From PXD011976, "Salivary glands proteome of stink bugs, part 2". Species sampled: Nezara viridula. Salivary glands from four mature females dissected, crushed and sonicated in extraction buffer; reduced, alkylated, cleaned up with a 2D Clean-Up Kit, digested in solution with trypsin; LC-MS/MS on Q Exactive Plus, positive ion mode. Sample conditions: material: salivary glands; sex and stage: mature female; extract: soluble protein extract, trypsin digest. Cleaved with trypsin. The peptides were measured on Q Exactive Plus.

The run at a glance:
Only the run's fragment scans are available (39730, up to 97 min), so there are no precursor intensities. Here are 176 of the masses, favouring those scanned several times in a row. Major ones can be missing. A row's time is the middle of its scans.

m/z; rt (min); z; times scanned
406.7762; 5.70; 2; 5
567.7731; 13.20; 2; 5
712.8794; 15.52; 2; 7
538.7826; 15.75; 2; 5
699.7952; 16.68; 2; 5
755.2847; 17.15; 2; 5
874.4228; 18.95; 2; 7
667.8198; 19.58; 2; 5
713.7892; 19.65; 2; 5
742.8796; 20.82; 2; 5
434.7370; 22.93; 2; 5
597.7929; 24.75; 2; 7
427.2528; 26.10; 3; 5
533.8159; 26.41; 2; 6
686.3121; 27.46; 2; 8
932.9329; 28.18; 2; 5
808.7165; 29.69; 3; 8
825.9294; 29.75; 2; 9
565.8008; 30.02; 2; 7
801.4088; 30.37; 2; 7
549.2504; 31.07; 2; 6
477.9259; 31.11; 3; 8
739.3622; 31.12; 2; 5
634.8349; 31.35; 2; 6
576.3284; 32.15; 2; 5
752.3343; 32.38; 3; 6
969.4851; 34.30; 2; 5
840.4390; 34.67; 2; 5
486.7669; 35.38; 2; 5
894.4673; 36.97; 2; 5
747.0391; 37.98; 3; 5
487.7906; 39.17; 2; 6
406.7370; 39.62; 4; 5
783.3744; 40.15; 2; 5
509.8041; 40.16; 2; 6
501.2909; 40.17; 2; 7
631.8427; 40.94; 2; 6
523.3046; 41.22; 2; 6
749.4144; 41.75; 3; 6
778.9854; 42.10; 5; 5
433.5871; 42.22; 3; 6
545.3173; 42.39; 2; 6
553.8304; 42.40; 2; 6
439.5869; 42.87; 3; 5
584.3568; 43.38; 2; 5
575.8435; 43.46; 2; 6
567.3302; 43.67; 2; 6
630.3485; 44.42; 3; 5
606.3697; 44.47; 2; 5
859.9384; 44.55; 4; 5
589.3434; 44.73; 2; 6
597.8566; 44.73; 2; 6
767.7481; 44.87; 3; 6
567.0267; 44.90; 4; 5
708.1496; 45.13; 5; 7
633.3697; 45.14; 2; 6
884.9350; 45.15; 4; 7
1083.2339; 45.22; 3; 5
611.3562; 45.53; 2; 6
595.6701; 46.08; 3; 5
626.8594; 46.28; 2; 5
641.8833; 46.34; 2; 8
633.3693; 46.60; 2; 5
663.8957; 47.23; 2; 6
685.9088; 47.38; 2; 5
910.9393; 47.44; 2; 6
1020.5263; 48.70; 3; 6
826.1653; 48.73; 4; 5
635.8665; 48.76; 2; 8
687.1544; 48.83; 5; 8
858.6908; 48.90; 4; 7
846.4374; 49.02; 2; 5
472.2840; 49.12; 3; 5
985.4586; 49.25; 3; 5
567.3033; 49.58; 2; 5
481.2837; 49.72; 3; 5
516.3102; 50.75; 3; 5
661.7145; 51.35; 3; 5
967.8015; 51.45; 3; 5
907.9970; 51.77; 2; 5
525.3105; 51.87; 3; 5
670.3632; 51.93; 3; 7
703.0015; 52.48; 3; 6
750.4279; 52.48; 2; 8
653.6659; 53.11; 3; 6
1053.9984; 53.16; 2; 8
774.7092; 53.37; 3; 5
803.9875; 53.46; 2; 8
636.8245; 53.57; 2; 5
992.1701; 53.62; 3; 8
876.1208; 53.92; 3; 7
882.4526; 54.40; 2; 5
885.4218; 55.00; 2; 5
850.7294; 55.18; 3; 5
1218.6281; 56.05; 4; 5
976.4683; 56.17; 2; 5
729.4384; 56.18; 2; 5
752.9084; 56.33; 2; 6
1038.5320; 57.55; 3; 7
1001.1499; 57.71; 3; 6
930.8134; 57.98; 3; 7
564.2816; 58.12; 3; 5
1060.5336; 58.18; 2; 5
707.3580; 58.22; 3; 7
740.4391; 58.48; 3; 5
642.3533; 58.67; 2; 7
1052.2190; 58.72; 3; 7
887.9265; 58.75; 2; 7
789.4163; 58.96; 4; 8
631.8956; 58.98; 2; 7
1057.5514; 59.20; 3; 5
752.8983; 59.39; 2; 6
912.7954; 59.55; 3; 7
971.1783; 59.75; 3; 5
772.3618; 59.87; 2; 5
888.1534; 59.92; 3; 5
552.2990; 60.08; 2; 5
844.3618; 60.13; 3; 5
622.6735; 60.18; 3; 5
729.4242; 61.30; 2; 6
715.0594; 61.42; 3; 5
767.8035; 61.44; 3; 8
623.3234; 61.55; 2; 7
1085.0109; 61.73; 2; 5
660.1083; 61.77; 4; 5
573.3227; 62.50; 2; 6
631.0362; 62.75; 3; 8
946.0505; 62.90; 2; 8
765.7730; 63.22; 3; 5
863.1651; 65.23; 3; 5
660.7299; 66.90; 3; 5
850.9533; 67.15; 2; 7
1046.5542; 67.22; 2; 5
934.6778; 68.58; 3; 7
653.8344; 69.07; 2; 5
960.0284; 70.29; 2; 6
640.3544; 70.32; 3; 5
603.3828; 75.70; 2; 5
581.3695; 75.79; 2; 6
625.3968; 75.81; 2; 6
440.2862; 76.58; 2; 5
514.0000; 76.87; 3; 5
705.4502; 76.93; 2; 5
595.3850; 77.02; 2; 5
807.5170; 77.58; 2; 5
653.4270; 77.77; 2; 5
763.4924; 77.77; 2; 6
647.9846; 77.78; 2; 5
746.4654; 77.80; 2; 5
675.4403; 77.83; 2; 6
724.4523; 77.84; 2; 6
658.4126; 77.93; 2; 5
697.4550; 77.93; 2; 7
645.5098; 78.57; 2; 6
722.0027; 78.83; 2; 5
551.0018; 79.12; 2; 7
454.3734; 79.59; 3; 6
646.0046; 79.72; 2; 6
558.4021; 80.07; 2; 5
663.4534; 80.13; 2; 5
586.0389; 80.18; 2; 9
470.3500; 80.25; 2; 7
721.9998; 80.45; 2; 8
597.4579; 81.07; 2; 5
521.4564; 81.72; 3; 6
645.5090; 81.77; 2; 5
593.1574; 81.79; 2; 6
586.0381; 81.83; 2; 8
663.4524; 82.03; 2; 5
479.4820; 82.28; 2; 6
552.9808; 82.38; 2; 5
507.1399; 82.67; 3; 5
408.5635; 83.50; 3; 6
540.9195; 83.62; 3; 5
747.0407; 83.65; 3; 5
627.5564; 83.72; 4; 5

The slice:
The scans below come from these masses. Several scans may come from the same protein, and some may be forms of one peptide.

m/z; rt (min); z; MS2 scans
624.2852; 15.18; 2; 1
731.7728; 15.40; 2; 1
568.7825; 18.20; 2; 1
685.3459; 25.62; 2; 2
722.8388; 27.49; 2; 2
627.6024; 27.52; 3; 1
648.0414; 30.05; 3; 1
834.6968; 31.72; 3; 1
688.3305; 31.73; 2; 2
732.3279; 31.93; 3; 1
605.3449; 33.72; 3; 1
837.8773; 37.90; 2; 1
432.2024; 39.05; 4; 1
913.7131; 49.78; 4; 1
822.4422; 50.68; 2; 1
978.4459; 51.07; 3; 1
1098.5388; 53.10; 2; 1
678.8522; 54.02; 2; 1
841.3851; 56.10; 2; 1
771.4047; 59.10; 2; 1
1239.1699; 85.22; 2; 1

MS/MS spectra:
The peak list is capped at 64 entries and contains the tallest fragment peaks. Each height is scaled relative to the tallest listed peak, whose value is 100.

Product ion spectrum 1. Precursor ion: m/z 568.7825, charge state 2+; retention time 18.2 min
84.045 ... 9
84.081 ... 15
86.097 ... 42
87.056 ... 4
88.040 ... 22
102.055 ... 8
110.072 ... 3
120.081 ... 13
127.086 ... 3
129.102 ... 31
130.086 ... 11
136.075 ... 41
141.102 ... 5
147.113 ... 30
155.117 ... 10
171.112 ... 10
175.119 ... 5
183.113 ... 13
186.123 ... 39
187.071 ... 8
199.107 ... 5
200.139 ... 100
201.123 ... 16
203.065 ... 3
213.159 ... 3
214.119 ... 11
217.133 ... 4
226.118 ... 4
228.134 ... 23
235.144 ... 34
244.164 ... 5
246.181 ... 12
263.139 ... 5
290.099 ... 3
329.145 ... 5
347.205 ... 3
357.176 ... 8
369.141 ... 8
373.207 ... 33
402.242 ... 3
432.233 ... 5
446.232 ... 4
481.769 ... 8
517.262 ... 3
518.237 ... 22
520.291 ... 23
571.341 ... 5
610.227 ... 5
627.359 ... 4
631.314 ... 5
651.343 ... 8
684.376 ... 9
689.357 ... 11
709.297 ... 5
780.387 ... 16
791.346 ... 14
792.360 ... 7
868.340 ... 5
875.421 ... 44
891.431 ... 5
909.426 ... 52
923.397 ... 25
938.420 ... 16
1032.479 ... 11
What each peak is: 147.113 = y1+ +K, 246.181 = y2+ +V, 651.343 = y5+ +NQY, 780.387 = y6+ +E, 909.426 = y7+ +E, 228.134 = b2+ +NI, 357.176 = b3+ +E, 129.102 = y1-H2O+, 130.086 = y1-NH3+, 87.056 = a1+, 200.139 = a2+, 84.045 = imm(E-H2O), 84.081 = imm(K-NH3), 86.097 = imm(L/I), 102.055 = imm(E), 136.075 = imm(Y)
Top candidate: NIEENQYVK [high, 99%]
Protein: Protein pelota homolog (NEZAVI_LOCUS9283, A0A9P0HDS6)

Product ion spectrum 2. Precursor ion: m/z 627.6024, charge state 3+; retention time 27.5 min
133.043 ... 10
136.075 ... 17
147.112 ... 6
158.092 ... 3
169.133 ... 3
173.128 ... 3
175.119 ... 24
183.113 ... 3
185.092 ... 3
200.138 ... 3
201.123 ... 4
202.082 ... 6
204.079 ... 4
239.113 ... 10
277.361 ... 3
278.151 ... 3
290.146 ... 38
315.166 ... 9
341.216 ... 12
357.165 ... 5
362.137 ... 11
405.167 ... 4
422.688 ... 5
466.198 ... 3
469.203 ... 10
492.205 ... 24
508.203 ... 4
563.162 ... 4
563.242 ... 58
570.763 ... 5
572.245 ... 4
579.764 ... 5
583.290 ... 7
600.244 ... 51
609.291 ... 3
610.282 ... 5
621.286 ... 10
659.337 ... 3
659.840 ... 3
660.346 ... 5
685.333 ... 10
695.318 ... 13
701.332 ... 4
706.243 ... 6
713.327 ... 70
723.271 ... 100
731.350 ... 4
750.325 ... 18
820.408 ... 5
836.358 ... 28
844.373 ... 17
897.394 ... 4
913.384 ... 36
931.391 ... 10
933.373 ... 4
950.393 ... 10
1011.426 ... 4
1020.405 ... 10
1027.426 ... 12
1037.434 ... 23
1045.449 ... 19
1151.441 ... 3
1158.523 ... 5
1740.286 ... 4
What each peak is: 175.119 = y1+ +R, 290.146 = y2+ +D, 405.167 = y3+ +D, 492.205 = y4+ +S, 563.242 = y5+ +A, 723.271 = y6+ +C(cam), 362.137 = y6++, 836.358 = y7+ +L, 950.393 = y8+ +N, 1037.434 = y9+ +S, 239.113 = b2+ +HT, 469.203 = b4+ +TE, 600.244 = b5+ +M, 713.327 = b6+ +I, 357.165 = b6++, 844.373 = b7+ +M, 422.688 = b7++, 931.391 = b8+ +S, 466.198 = b8++, 1045.449 = b9+ +N, 1158.523 = b10+ +L, 579.764 = b10++, 158.092 = y1-NH3+, 706.243 = y6-NH3+, 933.373 = y8-NH3+, 1020.405 = y9-NH3+, 1151.441 = y10-NH3+, 695.318 = b6-H2O+, 913.384 = b8-H2O+, 1027.426 = b9-H2O+, 570.763 = b10-H2O++, 572.245 = a5+, 685.333 = a6+, 202.082 = internal SN, 315.166 = internal SNL, 133.043 = imm(C(cam))
Top candidate: HTTEMIMSNLC(cam)ASDDR [high, 99%]
Protein: UDP-glucose 4-epimerase (NEZAVI_LOCUS3989, A0A9P0E6S4)

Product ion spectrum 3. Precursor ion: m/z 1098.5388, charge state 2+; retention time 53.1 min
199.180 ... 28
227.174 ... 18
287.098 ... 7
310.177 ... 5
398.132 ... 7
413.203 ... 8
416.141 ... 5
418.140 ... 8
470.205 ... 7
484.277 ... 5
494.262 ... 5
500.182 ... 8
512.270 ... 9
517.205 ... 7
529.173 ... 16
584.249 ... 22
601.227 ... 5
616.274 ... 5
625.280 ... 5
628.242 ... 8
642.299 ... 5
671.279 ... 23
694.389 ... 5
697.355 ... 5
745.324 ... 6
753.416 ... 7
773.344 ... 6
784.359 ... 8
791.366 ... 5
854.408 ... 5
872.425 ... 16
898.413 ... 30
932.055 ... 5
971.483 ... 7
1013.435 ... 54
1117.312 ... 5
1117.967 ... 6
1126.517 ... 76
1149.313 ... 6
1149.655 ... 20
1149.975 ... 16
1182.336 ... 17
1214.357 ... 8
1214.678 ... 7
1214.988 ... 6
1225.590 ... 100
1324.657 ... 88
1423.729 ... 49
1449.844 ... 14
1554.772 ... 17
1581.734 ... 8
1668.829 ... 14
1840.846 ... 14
What each peak is: 310.177 = y2+ +YK, 470.205 = y3+ +C(cam), 584.249 = y4+ +N, 671.279 = y5+ +S, 784.359 = y6+ +L, 898.413 = y7+ +N, 1013.435 = y8+ +D, 1126.517 = y9+ +I, 1225.590 = y10+ +V, 1324.657 = y11+ +V, 1423.729 = y12+ +V, 1554.772 = y13+ +M, 1668.829 = y14+ +N, 1840.846 = y16+ +N(deam)G, 227.174 = b2+ +LL, 642.299 = b6+, 773.344 = b7+ +M, 872.425 = b8+ +V, 971.483 = b9+ +V, 625.280 = b6-NH3+, 854.408 = b8-H2O+, 199.180 = a2+, 287.098 = internal N(deam)GN, 416.141 = internal EN(deam)GN, 418.140 = internal N(deam)GNM
Top candidate: LLEN(deam)GNMVVVIDNLSNC(cam)YK [fairly high, 95%]
Protein: UDP-glucose 4-epimerase (NEZAVI_LOCUS3989, A0A9P0E6S4)

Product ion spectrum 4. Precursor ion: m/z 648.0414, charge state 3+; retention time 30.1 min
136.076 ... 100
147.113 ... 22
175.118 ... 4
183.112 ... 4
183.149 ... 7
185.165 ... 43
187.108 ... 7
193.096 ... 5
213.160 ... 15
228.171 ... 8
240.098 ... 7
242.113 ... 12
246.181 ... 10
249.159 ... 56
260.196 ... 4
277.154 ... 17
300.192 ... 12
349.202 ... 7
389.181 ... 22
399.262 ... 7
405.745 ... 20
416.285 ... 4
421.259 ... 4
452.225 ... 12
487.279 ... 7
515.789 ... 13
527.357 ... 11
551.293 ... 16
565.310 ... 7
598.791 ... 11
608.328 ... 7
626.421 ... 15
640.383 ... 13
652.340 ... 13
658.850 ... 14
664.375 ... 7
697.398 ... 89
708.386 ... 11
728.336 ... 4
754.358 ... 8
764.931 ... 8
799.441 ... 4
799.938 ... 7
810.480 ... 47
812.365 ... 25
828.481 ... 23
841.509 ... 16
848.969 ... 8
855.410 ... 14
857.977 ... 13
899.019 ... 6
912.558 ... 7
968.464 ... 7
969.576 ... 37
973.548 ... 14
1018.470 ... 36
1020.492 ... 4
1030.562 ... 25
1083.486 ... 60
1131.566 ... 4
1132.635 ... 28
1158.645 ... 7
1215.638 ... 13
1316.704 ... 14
What each peak is: 147.113 = y1+ +K, 246.181 = y2+ +V, 416.285 = y4+ +AV, 640.383 = y6+ +SH, 697.398 = y7+ +G, 349.202 = y7++, 810.480 = y8+ +I, 405.745 = y8++, 973.548 = y9+ +Y, 487.279 = y9++, 1030.562 = y10+ +G, 515.789 = y10++, 1158.645 = y12+ +GA, 1215.638 = y13+ +G, 608.328 = y13++, 1316.704 = y14+ +T, 658.850 = y14++, 708.386 = y15++ +V, 764.931 = y16++ +L, 857.977 = y18++ +SV, 228.171 = b2+ +KV, 527.357 = b5+ +SVL, 626.421 = b6+ +V, 841.509 = b9+ +TGG, 421.259 = b9++, 912.558 = b10+ +A, 969.576 = b11+ +G, 1132.635 = b12+ +Y, 799.441 = b17++, 848.969 = b18++ +V, 399.262 = y4-NH3+, 185.165 = internal VL-CO, 187.108 = internal VS, 213.160 = internal VL, 249.159 = internal YI-CO, 277.154 = internal YI, 300.192 = internal SVL, 136.076 = imm(Y)
Top candidate: KVSVLVTGGAGYIGSHAVVK [high, 99%]
Protein: UDP-glucose 4-epimerase (NEZAVI_LOCUS3989, A0A9P0E6S4)

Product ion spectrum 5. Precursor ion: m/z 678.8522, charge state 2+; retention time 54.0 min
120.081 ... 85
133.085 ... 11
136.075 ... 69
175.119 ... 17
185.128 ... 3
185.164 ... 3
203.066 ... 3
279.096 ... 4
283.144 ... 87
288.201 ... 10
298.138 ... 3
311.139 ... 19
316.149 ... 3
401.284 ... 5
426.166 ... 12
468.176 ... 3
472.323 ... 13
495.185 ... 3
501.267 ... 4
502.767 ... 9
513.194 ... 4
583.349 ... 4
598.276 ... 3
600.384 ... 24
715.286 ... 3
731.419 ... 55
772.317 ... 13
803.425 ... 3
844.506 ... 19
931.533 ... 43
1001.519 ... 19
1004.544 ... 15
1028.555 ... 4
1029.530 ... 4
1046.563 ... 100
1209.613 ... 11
What each peak is: 175.119 = y1+ +R, 288.201 = y2+ +L, 401.284 = y3+ +I, 472.323 = y4+ +A, 600.384 = y5+ +Q, 731.419 = y6+ +M, 844.506 = y7+ +L, 931.533 = y8+ +S, 1046.563 = y9+ +D, 1209.613 = y10+ +Y, 311.139 = b2+ +FY, 426.166 = b3+ +D, 513.194 = b4+ +S, 583.349 = y5-NH3+, 1028.555 = y9-H2O+, 1029.530 = y9-NH3+, 495.185 = b4-H2O+, 283.144 = a2+, 185.128 = internal AI, 203.066 = internal DS, 279.096 = internal YD, 298.138 = internal DSL-H2O, 316.149 = internal DSL, 120.081 = imm(F), 136.075 = imm(Y)
Top candidate: FYDSLMQAILR [high, 99%]
Protein: Protein pelota homolog (NEZAVI_LOCUS9283, A0A9P0HDS6)

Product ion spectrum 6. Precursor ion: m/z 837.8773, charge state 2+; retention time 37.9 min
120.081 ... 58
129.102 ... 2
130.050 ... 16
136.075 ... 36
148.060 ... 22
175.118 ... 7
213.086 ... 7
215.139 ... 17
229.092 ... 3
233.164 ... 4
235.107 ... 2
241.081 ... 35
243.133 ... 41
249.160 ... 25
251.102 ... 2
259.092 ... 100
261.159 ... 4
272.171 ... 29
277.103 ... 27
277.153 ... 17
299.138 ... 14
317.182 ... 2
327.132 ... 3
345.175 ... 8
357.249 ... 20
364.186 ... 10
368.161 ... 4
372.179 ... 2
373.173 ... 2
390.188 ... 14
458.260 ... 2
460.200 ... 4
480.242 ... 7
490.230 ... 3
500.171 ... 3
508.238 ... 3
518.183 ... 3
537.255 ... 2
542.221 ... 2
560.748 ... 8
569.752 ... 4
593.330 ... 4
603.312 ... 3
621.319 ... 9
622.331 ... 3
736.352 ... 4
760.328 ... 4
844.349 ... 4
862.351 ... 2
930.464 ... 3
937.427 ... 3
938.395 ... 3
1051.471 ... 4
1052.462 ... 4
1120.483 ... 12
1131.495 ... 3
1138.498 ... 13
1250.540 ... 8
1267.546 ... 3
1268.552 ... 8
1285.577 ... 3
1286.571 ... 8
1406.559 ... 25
What each peak is: 148.060 = y1+ +E, 277.103 = y2+ +E, 390.188 = y3+ +L, 537.255 = y4+ +F, 277.153 = b2+ +IY, 364.186 = b3+ +S, 508.238 = b5+ +SG, 621.319 = b6+ +I, 736.352 = b7+ +D, 937.427 = b9+ +SN, 1051.471 = b10+ +N, 1138.498 = b11+ +S, 1285.577 = b12+ +F, 130.050 = y1-H2O+, 259.092 = y2-H2O+, 372.179 = y3-H2O+, 490.230 = b5-H2O+, 603.312 = b6-H2O+, 1120.483 = b11-H2O+, 1267.546 = b12-H2O+, 1268.552 = b12-NH3+, 249.160 = a2+, 480.242 = a5+, 593.330 = a6+, 215.139 = internal LE-CO, 229.092 = internal NN, 233.164 = internal FL-CO, 235.107 = internal SF, 243.133 = internal LE, 251.102 = internal YS, 261.159 = internal FL, 345.175 = internal SSGI, 373.173 = internal SGID, 120.081 = imm(F), 136.075 = imm(Y)
Top candidate: IYSSGIDSNNSFLEE [high, 99%]
Protein: UDP-glucose 4-epimerase (NEZAVI_LOCUS3989, A0A9P0E6S4)

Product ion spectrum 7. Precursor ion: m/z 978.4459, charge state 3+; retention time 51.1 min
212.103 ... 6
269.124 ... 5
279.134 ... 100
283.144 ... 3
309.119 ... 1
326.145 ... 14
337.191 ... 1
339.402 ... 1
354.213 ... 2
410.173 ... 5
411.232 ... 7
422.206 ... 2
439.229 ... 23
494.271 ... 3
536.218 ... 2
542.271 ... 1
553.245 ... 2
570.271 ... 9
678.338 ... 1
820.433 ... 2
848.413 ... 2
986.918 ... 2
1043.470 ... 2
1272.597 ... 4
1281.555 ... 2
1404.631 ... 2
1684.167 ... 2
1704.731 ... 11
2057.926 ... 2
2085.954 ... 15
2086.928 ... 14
What each peak is: 279.134 = y2+ +PY, 410.173 = y3+ +M, 1272.597 = b12+, 1704.731 = b16+, 986.918 = b19++ +PNG, 1043.470 = b20++ +I, 283.144 = a2+, 212.103 = internal NP, 269.124 = internal PNG, 326.145 = internal PNN, 439.229 = internal IPNN, 570.271 = internal PNNLM
Top candidate: YFNPVGAHESGLMGEDPNGIPNNLMPY [low, 60%]
Protein: UDP-glucose 4-epimerase (NEZAVI_LOCUS3989, A0A9P0E6S4), if the peptide is right

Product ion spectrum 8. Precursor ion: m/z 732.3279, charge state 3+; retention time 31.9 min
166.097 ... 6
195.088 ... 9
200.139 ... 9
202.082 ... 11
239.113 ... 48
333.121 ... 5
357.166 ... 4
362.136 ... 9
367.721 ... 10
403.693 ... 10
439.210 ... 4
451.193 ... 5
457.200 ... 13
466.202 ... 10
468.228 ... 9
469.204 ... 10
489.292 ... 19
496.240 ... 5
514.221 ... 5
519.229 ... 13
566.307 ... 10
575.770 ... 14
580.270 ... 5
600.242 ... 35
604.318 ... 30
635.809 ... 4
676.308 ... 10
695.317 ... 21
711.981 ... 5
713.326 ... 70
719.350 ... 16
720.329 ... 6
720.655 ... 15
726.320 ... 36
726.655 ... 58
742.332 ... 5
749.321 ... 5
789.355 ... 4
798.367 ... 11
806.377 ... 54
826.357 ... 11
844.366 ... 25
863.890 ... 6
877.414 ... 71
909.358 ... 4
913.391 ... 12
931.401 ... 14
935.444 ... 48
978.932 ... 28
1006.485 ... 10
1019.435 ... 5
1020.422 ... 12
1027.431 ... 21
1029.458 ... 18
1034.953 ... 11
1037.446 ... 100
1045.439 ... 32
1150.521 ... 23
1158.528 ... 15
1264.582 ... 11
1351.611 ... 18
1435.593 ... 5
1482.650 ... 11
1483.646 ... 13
Relative to scan 2, this peptide measures about 314.18 Da heavier. Shared peaks include that scan's b5+, b6+, b6++, b7+, b8+, b8++, b9+ and b10+. Moved by the same mass: scan 2's y1+ to 489.292 (y3+ here), y2+ to 604.318 (y4+ here), y3+ to 719.350 (y5+ here), y4+ to 806.377 (y6+ here), y5+ to 877.414 (y7+ here).
What each peak is: 489.292 = y3+ +RWK, 604.318 = y4+ +D, 719.350 = y5+ +D, 806.377 = y6+ +S, 403.693 = y6++, 877.414 = y7+ +A, 439.210 = y7++, 1037.446 = y8+ +C(cam), 519.229 = y8++, 1150.521 = y9+ +L, 575.770 = y9++, 1264.582 = y10+ +N, 1351.611 = y11+ +S, 676.308 = y11++, 1482.650 = y12+ +M, 798.367 = y13++ +I, 863.890 = y14++ +M, 978.932 = y16++ +TE, 1029.458 = y17++ +T, 239.113 = b2+ +HT, 469.204 = b4+ +TE, 600.242 = b5+ +M, 713.326 = b6+ +I, 357.166 = b6++, 844.366 = b7+ +M, 931.401 = b8+ +S, 466.202 = b8++, 1045.439 = b9+ +N, 1158.528 = b10+ +L, 789.355 = y6-NH3+, 1019.435 = y8-H2O+, 1020.422 = y8-NH3+, 451.193 = b4-H2O+, 695.317 = b6-H2O+, 826.357 = b7-H2O+, 913.391 = b8-H2O+, 457.200 = b8-H2O++, 1027.431 = b9-H2O+, 514.221 = b9-H2O++, 726.320 = prec-H2O+++, 726.655 = prec-NH3+++, 202.082 = internal SN, 333.121 = internal MSN, 362.136 = internal TEM, 1483.646 = y12+ iso1
Top candidate: HTTEMIMSNLC(cam)ASDDRWK [high, 99%]
Protein: UDP-glucose 4-epimerase (NEZAVI_LOCUS3989, A0A9P0E6S4)

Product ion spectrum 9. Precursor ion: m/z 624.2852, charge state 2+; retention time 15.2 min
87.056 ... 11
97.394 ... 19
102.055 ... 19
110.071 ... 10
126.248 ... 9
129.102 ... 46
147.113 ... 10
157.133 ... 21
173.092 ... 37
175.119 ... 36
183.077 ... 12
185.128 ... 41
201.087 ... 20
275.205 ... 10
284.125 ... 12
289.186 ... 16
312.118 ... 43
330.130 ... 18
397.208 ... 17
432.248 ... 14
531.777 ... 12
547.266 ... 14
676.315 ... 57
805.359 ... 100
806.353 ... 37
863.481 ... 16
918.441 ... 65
What each peak is: 147.113 = y1+ +K, 289.186 = y3+ +AA, 547.266 = y5+ +EE, 676.315 = y6+ +E, 805.359 = y7+ +E, 918.441 = y8+ +I, 201.087 = b2+ +EA, 330.130 = b3+ +E, 129.102 = y1-H2O+, 183.077 = b2-H2O+, 312.118 = b3-H2O+, 102.055 = a1+, 173.092 = a2+
Top candidate: EAEIEEEEAAK [high, 99%]
Protein: J domain-containing protein (NEZAVI_LOCUS15677, A0A9P0MUX8)

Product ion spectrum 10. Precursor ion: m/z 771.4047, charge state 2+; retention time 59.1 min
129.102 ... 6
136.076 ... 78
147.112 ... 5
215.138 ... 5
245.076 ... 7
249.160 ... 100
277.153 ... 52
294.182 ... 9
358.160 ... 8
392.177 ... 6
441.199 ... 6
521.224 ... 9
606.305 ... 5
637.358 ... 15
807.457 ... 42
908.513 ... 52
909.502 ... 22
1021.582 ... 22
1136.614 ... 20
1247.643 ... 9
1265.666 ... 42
What each peak is: 147.112 = y1+ +K, 294.182 = y2+ +F, 637.358 = y5+ +TEL, 807.457 = y7+ +GL, 908.513 = y8+ +T, 1021.582 = y9+ +L, 1136.614 = y10+ +D, 1265.666 = y11+ +E, 277.153 = b2+ +YL, 521.224 = b4+ +ED, 129.102 = y1-H2O+, 1247.643 = y11-H2O+, 249.160 = a2+, 215.138 = internal LT, 245.076 = internal ED, 358.160 = internal LED, 136.076 = imm(Y)
Top candidate: YLEDLTGLTELFK [fairly high, 90%]
Protein: Ubiquitin-like modifier-activating enzyme ATG7 (NEZAVI_LOCUS3291, A0A9P0E529)

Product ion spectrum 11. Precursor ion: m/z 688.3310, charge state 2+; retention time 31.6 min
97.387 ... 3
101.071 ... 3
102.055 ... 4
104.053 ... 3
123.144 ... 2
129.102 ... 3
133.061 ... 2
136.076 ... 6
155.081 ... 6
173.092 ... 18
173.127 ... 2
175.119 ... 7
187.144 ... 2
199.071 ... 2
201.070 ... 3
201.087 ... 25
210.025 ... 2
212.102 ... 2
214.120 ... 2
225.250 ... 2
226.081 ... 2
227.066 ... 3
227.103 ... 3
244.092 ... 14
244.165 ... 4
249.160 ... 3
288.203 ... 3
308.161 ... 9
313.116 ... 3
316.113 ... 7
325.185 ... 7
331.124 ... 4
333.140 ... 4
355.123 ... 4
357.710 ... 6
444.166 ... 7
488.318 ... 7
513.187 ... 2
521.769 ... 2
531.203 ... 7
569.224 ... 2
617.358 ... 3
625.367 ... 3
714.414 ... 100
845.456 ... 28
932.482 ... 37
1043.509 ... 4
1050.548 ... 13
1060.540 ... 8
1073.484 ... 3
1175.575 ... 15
What each peak is: 175.119 = y1+ +R, 288.203 = y2+ +L, 488.318 = y4+ +SL, 617.358 = y5+ +E, 714.414 = y6+ +P, 357.710 = y6++, 845.456 = y7+ +M, 932.482 = y8+ +S, 1060.540 = y9+ +Q, 1175.575 = y10+ +D, 201.087 = b2+ +AE, 316.113 = b3+ +D, 444.166 = b4+ +Q, 531.203 = b5+ +S, 1043.509 = y9-NH3+, 521.769 = y9-H2O++, 513.187 = b5-H2O+, 173.092 = a2+, 227.103 = internal PE, 244.092 = internal DQ, 313.116 = internal DQS-H2O, 331.124 = internal DQS, 101.071 = imm(Q), 102.055 = imm(E), 104.053 = imm(M)
Top candidate: AEDQSMPESLLR [high, 99%]
Protein: UDP-glucose 4-epimerase (NEZAVI_LOCUS3989, A0A9P0E6S4)

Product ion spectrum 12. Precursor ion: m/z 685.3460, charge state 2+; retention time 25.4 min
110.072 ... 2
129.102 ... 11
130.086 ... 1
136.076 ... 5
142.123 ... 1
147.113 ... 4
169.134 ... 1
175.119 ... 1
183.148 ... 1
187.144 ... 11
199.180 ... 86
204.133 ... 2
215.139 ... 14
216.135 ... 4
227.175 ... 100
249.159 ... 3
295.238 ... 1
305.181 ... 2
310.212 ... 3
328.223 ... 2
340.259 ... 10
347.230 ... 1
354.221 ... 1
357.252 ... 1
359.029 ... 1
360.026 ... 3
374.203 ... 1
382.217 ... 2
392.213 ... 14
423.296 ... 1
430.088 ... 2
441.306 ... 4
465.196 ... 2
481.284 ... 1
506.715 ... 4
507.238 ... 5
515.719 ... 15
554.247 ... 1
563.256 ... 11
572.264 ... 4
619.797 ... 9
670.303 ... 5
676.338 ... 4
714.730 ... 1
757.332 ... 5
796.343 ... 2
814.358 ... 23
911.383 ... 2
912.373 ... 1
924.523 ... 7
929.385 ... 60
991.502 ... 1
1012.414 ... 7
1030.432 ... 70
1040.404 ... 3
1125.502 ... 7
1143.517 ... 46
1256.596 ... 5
What each peak is: -
Top candidate: no peptide assigned

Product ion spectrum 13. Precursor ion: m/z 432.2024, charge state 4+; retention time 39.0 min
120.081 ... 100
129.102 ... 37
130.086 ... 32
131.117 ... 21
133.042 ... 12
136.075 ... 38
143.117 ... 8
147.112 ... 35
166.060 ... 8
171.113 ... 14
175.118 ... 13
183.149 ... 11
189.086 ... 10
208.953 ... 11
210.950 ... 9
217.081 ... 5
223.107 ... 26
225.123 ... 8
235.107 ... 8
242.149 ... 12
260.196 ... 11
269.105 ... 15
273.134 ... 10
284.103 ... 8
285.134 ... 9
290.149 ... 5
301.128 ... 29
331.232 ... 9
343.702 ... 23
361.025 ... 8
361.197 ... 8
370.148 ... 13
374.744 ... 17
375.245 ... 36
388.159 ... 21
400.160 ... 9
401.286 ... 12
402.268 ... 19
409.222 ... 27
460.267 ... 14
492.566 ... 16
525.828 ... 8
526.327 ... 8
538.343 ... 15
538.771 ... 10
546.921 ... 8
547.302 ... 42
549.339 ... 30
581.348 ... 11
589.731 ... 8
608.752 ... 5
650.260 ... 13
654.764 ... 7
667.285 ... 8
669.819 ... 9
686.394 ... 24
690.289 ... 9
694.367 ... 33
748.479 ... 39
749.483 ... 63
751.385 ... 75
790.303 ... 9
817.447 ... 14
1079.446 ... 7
What each peak is: 147.112 = y1+ +K, 260.196 = y2+ +L, 331.232 = y3+ +A, 402.268 = y4+ +A, 549.339 = y5+ +F, 686.394 = y6+ +H, 343.702 = y6++, 817.447 = y7+ +M, 409.222 = y7++, 538.771 = y9++ +C(cam)V, 669.819 = y11++ +FD, 492.566 = y12+++ +H, 546.921 = y13+++ +Y, 388.159 = b3+ +SYH, 650.260 = b5+ +FD, 129.102 = y1-H2O+, 130.086 = y1-NH3+, 370.148 = b3-H2O+, 223.107 = a2+, 290.149 = internal FAA, 400.160 = internal HFD, 120.081 = imm(F), 133.042 = imm(C(cam)), 136.075 = imm(Y)
Top candidate: SYHFDC(cam)VMHFAALK [high, 99%]
Protein: UDP-glucose 4-epimerase (NEZAVI_LOCUS3989, A0A9P0E6S4)

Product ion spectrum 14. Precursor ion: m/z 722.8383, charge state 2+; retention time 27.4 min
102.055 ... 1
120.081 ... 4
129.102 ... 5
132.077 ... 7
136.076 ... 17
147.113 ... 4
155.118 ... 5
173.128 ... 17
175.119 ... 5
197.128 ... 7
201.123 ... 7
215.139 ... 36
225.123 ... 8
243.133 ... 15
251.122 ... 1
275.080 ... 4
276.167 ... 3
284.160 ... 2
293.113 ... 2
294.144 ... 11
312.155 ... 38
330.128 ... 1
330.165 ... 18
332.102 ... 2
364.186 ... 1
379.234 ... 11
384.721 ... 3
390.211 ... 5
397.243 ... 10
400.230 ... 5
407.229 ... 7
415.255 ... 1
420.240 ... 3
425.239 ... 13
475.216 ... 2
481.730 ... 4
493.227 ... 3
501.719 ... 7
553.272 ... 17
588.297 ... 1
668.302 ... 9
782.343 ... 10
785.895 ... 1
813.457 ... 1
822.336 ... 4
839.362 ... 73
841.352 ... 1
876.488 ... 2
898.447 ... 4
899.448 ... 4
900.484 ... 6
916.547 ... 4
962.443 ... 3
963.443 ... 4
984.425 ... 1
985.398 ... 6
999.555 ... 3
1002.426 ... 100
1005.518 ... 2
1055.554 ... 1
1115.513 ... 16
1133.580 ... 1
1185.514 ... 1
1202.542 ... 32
What each peak is: 175.119 = y1+ +R, 276.167 = y2+ +T, 390.211 = y3+ +N, 553.272 = y4+ +Y, 668.302 = y5+ +D, 782.343 = y6+ +N, 839.362 = y7+ +G, 1002.426 = y8+ +Y, 501.719 = y8++, 1115.513 = y9+ +I, 1202.542 = y10+ +S, 243.133 = b2+ +EL, 330.165 = b3+ +S, 822.336 = y7-NH3+, 984.425 = y8-H2O+, 985.398 = y8-NH3+, 1185.514 = y10-NH3+, 225.123 = b2-H2O+, 312.155 = b3-H2O+, 425.239 = b4-H2O+, 588.297 = b5-H2O+, 102.055 = a1+, 215.139 = a2+, 173.128 = internal LS-CO, 201.123 = internal LS, 364.186 = internal SIY, 136.076 = imm(Y)
Top candidate: ELSIYGNDYNTR [high, 99%]
Protein: UDP-glucose 4-epimerase (NEZAVI_LOCUS3989, A0A9P0E6S4)

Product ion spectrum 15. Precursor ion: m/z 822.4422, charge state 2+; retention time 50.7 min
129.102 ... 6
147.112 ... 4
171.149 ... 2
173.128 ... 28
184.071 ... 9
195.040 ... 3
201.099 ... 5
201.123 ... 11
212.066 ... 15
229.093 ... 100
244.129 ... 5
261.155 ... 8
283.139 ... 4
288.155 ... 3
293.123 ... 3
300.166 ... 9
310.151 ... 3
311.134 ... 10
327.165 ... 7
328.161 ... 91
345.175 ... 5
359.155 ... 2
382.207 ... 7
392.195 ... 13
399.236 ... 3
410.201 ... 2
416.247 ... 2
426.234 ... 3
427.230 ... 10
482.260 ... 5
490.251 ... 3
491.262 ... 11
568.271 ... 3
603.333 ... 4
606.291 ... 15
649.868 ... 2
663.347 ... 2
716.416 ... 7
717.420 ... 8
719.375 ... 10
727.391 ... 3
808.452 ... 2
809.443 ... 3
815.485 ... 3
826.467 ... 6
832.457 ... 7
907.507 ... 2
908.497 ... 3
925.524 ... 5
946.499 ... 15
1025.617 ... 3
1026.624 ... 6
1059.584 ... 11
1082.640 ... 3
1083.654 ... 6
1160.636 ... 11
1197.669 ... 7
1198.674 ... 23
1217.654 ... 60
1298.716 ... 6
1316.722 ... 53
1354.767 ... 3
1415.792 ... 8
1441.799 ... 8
What each peak is: 147.112 = y1+ +K, 261.155 = y2+ +N, 392.195 = y3+ +M, 491.262 = y4+ +V, 606.291 = y5+ +D, 719.375 = y6+ +L, 832.457 = y7+ +L, 946.499 = y8+ +N, 1059.584 = y9+ +L, 1160.636 = y10+ +T, 1217.654 = y11+ +G, 1316.722 = y12+ +V, 1415.792 = y13+ +V, 229.093 = b2+ +NN, 328.161 = b3+ +V, 427.230 = b4+ +V, 129.102 = y1-H2O+, 244.129 = y2-NH3+, 1298.716 = y12-H2O+, 212.066 = b2-NH3+, 310.151 = b3-H2O+, 311.134 = b3-NH3+, 410.201 = b4-NH3+, 568.271 = b6-NH3+, 201.099 = a2+, 300.166 = a3+, 399.236 = a4+
Top candidate: NNVVGTLNLLDVMNK [high, 99%]
Protein: UDP-glucose 4-epimerase (NEZAVI_LOCUS3989, A0A9P0E6S4)

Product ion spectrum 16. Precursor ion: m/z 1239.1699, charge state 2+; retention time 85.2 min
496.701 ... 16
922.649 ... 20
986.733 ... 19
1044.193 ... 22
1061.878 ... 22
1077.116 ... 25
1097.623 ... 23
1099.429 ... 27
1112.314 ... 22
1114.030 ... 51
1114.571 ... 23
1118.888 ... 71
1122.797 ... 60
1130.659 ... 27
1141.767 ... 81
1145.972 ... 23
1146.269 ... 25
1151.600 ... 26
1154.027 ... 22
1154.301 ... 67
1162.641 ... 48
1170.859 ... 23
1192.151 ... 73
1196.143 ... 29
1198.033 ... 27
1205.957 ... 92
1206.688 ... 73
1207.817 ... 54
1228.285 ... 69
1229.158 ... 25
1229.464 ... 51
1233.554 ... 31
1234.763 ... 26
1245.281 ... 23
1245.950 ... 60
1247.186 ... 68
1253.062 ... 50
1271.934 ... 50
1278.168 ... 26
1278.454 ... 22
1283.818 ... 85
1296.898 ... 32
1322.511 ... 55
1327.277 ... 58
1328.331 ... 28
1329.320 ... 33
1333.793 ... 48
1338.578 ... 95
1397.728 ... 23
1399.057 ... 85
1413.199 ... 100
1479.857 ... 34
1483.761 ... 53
What each peak is: -
Top candidate: no peptide assigned

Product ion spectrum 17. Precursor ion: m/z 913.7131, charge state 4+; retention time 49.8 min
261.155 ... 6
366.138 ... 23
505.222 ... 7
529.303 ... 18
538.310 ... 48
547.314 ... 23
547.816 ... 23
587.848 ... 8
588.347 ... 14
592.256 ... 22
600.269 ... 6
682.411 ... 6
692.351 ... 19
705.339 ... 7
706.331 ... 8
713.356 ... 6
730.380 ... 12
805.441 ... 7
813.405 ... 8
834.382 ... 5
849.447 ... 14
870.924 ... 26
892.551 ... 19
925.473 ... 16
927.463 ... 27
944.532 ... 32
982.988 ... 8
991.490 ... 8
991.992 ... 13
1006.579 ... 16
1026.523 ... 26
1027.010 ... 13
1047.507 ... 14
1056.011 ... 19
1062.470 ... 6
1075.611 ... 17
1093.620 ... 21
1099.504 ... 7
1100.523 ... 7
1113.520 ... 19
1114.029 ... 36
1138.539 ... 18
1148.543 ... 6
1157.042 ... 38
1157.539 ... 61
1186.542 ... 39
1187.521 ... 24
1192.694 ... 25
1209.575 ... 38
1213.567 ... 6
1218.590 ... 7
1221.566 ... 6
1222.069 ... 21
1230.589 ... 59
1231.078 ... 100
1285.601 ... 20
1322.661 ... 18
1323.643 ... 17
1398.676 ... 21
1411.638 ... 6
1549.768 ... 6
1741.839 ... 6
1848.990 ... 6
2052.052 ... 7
What each peak is: 261.155 = y2+ +NK, 505.222 = y4+ +DE, 592.256 = y5+ +S, 705.339 = y6+ +L, 834.382 = y7+ +E, 1099.504 = y9+ +HQ, 1186.542 = y10+ +S, 1285.601 = y11+ +V, 1398.676 = y12+ +L, 813.405 = y14++ +NL, 870.924 = y15++ +D, 927.463 = y16++ +I, 991.490 = y17++ +Q, 1056.011 = y18++ +E, 1113.520 = y19++ +D, 1157.042 = y20++ +S, 1230.589 = y21++ +F, 1323.643 = y23++ +SV, 682.411 = b6+, 892.551 = b8+ +PL, 1006.579 = b9+ +N, 1093.620 = b10+ +S, 547.314 = b10++, 1192.694 = b11+ +V, 982.988 = y17-NH3++, 1047.507 = y18-NH3++, 1148.543 = y20-NH3++, 1221.566 = y21-H2O++, 1222.069 = y21-NH3++, 1075.611 = b10-H2O+, 538.310 = b10-H2O++, 587.848 = b11-H2O++, 547.816 = b10++ iso1, 991.992 = y17++ iso1, 1114.029 = y19++ iso1, 1157.539 = y20++ iso1
Top candidate: LLTKPEPLNSVFSDEQIDNLLVSHQELSDENK [high, 99%]
Protein: Ubiquitin-like modifier-activating enzyme ATG7 (NEZAVI_LOCUS3291, A0A9P0E529)

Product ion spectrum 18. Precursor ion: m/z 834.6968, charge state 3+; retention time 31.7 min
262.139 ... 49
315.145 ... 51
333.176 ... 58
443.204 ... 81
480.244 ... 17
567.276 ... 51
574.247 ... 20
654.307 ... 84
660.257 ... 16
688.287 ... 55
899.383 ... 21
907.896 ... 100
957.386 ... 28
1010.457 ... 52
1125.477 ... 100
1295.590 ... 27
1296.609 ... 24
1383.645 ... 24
What each peak is: 262.139 = y2+ +DK, 333.176 = y3+ +A, 480.244 = y4+ +F, 567.276 = y5+ +S, 654.307 = y6+ +S, 1010.457 = y9+ +NNQ, 1125.477 = y10+ +D, 1295.590 = y12+ +GI, 907.896 = y17++, 315.145 = b2+ +WQ, 443.204 = b3+ +Q, 574.247 = b4+ +M, 688.287 = b5+ +N, 957.386 = b8+ +PN(deam)G, 899.383 = y17-NH3++
Top candidate: WQQMNPN(deam)GYSGIDNNQSSFADK [medium, 80%] or WQQMNPNGYSGIDNNQSSFADK with an M+1 precursor [very low, 10%]
Protein: UDP-glucose 4-epimerase (NEZAVI_LOCUS3989, A0A9P0E6S4)

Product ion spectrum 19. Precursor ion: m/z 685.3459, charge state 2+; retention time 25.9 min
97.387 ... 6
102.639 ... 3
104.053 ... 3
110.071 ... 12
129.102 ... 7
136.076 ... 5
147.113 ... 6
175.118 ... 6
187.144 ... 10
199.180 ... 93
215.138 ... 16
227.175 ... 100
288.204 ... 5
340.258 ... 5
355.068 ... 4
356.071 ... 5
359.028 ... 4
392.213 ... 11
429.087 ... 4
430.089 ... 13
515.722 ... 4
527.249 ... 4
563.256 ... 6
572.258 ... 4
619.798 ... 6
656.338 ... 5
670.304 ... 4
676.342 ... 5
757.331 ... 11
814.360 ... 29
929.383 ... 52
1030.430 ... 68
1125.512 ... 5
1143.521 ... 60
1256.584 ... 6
What each peak is: -
Top candidate: unassigned

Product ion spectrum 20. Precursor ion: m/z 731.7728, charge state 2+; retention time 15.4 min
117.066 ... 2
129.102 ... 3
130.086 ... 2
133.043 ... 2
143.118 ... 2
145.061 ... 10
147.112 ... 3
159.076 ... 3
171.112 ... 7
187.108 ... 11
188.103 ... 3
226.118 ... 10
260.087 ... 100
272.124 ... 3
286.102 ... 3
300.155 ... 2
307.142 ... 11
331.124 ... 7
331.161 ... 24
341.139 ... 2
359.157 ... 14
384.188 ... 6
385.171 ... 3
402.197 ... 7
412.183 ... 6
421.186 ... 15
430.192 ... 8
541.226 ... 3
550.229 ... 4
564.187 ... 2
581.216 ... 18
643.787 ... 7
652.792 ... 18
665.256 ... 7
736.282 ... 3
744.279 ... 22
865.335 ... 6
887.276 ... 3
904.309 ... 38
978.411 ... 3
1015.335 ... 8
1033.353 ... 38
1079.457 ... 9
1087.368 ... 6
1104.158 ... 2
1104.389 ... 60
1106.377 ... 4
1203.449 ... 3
What each peak is: 147.112 = y1+ +K, 307.142 = y2+ +C(cam), 421.186 = y3+ +N, 581.216 = y4+ +C(cam), 744.279 = y5+ +Y, 904.309 = y6+ +C(cam), 1033.353 = y7+ +E, 1104.389 = y8+ +A, 1203.449 = y9+ +V, 145.061 = b2+ +SG, 260.087 = b3+ +D, 359.157 = b4+ +V, 430.192 = b5+ +A, 129.102 = y1-H2O+, 130.086 = y1-NH3+, 564.187 = y4-NH3+, 887.276 = y6-NH3+, 1015.335 = y7-H2O+, 1087.368 = y8-NH3+, 412.183 = b5-H2O+, 541.226 = b6-H2O+, 117.066 = a2+, 331.161 = a4+, 402.197 = a5+, 143.118 = internal VA-CO, 171.112 = internal VA, 272.124 = internal GDV, 300.155 = internal VAE, 133.043 = imm(C(cam))
Top candidate: SGDVAEC(cam)YC(cam)NC(cam)K [high, 99%]
Protein: UDP-glucose 4-epimerase (NEZAVI_LOCUS3989, A0A9P0E6S4)

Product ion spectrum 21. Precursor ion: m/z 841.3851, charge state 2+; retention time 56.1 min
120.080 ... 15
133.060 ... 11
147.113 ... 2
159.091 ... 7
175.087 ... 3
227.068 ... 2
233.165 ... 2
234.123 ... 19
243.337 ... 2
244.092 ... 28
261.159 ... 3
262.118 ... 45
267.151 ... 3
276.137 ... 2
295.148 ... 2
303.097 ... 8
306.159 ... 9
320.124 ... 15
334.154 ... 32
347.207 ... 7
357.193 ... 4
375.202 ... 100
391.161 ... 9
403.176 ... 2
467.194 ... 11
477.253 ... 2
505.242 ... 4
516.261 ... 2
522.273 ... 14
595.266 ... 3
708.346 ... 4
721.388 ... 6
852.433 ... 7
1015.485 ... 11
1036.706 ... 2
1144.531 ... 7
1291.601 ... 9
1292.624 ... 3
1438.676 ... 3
What each peak is: 147.113 = y1+ +K, 721.388 = y6+, 852.433 = y7+ +M, 1015.485 = y8+ +Y, 1144.531 = y9+ +E, 1291.601 = y10+ +F, 1438.676 = y11+ +F, 244.092 = b2+ +DQ, 391.161 = b3+ +F, 227.068 = b2-NH3+, 120.080 = imm(F)
Top candidate: DQFFEYMFQEAVK [high, 99%]
Protein: Protein pelota homolog (NEZAVI_LOCUS9283, A0A9P0HDS6)

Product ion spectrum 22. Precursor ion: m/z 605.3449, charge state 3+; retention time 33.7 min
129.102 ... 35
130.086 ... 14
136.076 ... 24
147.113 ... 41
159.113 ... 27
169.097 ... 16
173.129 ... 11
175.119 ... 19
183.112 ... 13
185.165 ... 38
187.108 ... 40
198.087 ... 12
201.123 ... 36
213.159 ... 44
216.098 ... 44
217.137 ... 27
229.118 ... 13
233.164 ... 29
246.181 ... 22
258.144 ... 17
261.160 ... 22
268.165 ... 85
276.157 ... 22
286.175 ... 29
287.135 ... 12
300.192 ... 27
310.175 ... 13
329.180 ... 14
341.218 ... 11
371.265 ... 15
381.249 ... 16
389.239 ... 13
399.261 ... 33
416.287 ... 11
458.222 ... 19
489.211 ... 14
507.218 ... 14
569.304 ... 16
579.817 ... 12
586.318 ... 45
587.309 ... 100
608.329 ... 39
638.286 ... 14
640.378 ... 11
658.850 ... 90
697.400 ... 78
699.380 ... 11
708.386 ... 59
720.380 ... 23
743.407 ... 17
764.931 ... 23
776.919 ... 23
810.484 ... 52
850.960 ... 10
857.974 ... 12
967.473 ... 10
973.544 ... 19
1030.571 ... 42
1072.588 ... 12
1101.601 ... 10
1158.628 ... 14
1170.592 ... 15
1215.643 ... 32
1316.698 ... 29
Compared with scan 4, the neutral mass is about 128.09 Da lighter. Shared peaks include that scan's y12+, y13+, y13++, y14+, y14++, y15++, y16++ and y18++. Moved by the same mass: that scan's b5+ to 399.261 (b4+ here).
What each peak is: 147.113 = y1+ +K, 246.181 = y2+ +V, 173.129 = y3++ +V, 416.287 = y4+ +A, 640.378 = y6+ +SH, 697.400 = y7+ +G, 810.484 = y8+ +I, 973.544 = y9+ +Y, 1030.571 = y10+ +G, 1101.601 = y11+ +A, 1158.628 = y12+ +G, 579.817 = y12++, 1215.643 = y13+ +G, 608.329 = y13++, 1316.698 = y14+ +T, 658.850 = y14++, 708.386 = y15++ +V, 764.931 = y16++ +L, 857.974 = y18++ +SV, 187.108 = b2+ +VS, 286.175 = b3+ +V, 399.261 = b4+ +L, 129.102 = y1-H2O+, 130.086 = y1-NH3+, 699.380 = y15-H2O++, 169.097 = b2-H2O+, 268.165 = b3-H2O+, 381.249 = b4-H2O+, 159.113 = a2+, 371.265 = a4+, 183.112 = internal VT-H2O, 185.165 = internal VL-CO, 198.087 = internal TGG-H2O, 201.123 = internal VT, 213.159 = internal VL, 216.098 = internal TGG, 258.144 = internal VTG, 287.135 = internal TGGA, 300.192 = internal SVL, 136.076 = imm(Y)
Top candidate: VSVLVTGGAGYIGSHAVVK [high, 99%]
Protein: UDP-glucose 4-epimerase (NEZAVI_LOCUS3989, A0A9P0E6S4)

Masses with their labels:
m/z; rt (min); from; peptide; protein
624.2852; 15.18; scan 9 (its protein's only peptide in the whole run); EAEIEEEEAAK; J domain-containing protein (A0A9P0MUX8) (rests on one peptide)
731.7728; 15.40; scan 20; SGDVAEC(cam)YC(cam)NC(cam)K; UDP-glucose 4-epimerase (A0A9P0E6S4)
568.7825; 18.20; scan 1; NIEENQYVK; Protein pelota homolog (A0A9P0HDS6)
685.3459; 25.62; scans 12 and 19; not assigned; -
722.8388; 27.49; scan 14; ELSIYGNDYNTR; UDP-glucose 4-epimerase (A0A9P0E6S4)
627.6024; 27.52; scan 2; HTTEMIMSNLC(cam)ASDDR; UDP-glucose 4-epimerase (A0A9P0E6S4)
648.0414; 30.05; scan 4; KVSVLVTGGAGYIGSHAVVK; UDP-glucose 4-epimerase (A0A9P0E6S4)
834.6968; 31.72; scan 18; WQQMNPN(deam)GYSGIDNNQSSFADK (uncertain); UDP-glucose 4-epimerase (A0A9P0E6S4)
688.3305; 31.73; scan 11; AEDQSMPESLLR; UDP-glucose 4-epimerase (A0A9P0E6S4)
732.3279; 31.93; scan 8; HTTEMIMSNLC(cam)ASDDRWK; UDP-glucose 4-epimerase (A0A9P0E6S4)
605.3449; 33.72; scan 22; VSVLVTGGAGYIGSHAVVK; UDP-glucose 4-epimerase (A0A9P0E6S4)
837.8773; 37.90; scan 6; IYSSGIDSNNSFLEE; UDP-glucose 4-epimerase (A0A9P0E6S4)
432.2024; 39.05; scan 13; SYHFDC(cam)VMHFAALK; UDP-glucose 4-epimerase (A0A9P0E6S4)
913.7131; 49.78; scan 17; LLTKPEPLNSVFSDEQIDNLLVSHQELSDENK; Ubiquitin-like modifier-activating enzyme ATG7 (A0A9P0E529)
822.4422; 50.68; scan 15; NNVVGTLNLLDVMNK; UDP-glucose 4-epimerase (A0A9P0E6S4)
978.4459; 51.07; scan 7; YFNPVGAHESGLMGEDPNGIPNNLMPY (uncertain); UDP-glucose 4-epimerase (A0A9P0E6S4), if the peptide is right
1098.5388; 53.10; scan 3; LLEN(deam)GNMVVVIDNLSNC(cam)YK; UDP-glucose 4-epimerase (A0A9P0E6S4)
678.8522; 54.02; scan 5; FYDSLMQAILR; Protein pelota homolog (A0A9P0HDS6)
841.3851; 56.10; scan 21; DQFFEYMFQEAVK; Protein pelota homolog (A0A9P0HDS6)
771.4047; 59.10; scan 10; YLEDLTGLTELFK; Ubiquitin-like modifier-activating enzyme ATG7 (A0A9P0E529)
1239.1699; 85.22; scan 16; not assigned; -

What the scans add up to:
- Scans 1, 5 and 21: 3 peptides of Protein pelota homolog (NEZAVI_LOCUS9283, A0A9P0HDS6). These scans cover residues 87-95, 185-195 and 215-227 of its 386 residues.
- Scans 2, 3, 4, 6, 8, 11, 13, 14, 15, 18, 20 and 22: 12 peptides of UDP-glucose 4-epimerase (NEZAVI_LOCUS3989, A0A9P0E6S4). These scans cover residues 5-55, 83-96, 111-125, 166-183, 226-237, 307-318, 342-363 and 375-389 of its 389 residues. Scan 7 may belong here too.
- Scans 10 and 17: 2 peptides of Ubiquitin-like modifier-activating enzyme ATG7 (NEZAVI_LOCUS3291, A0A9P0E529). These scans cover residues 170-201 and 629-641 of its 674 residues.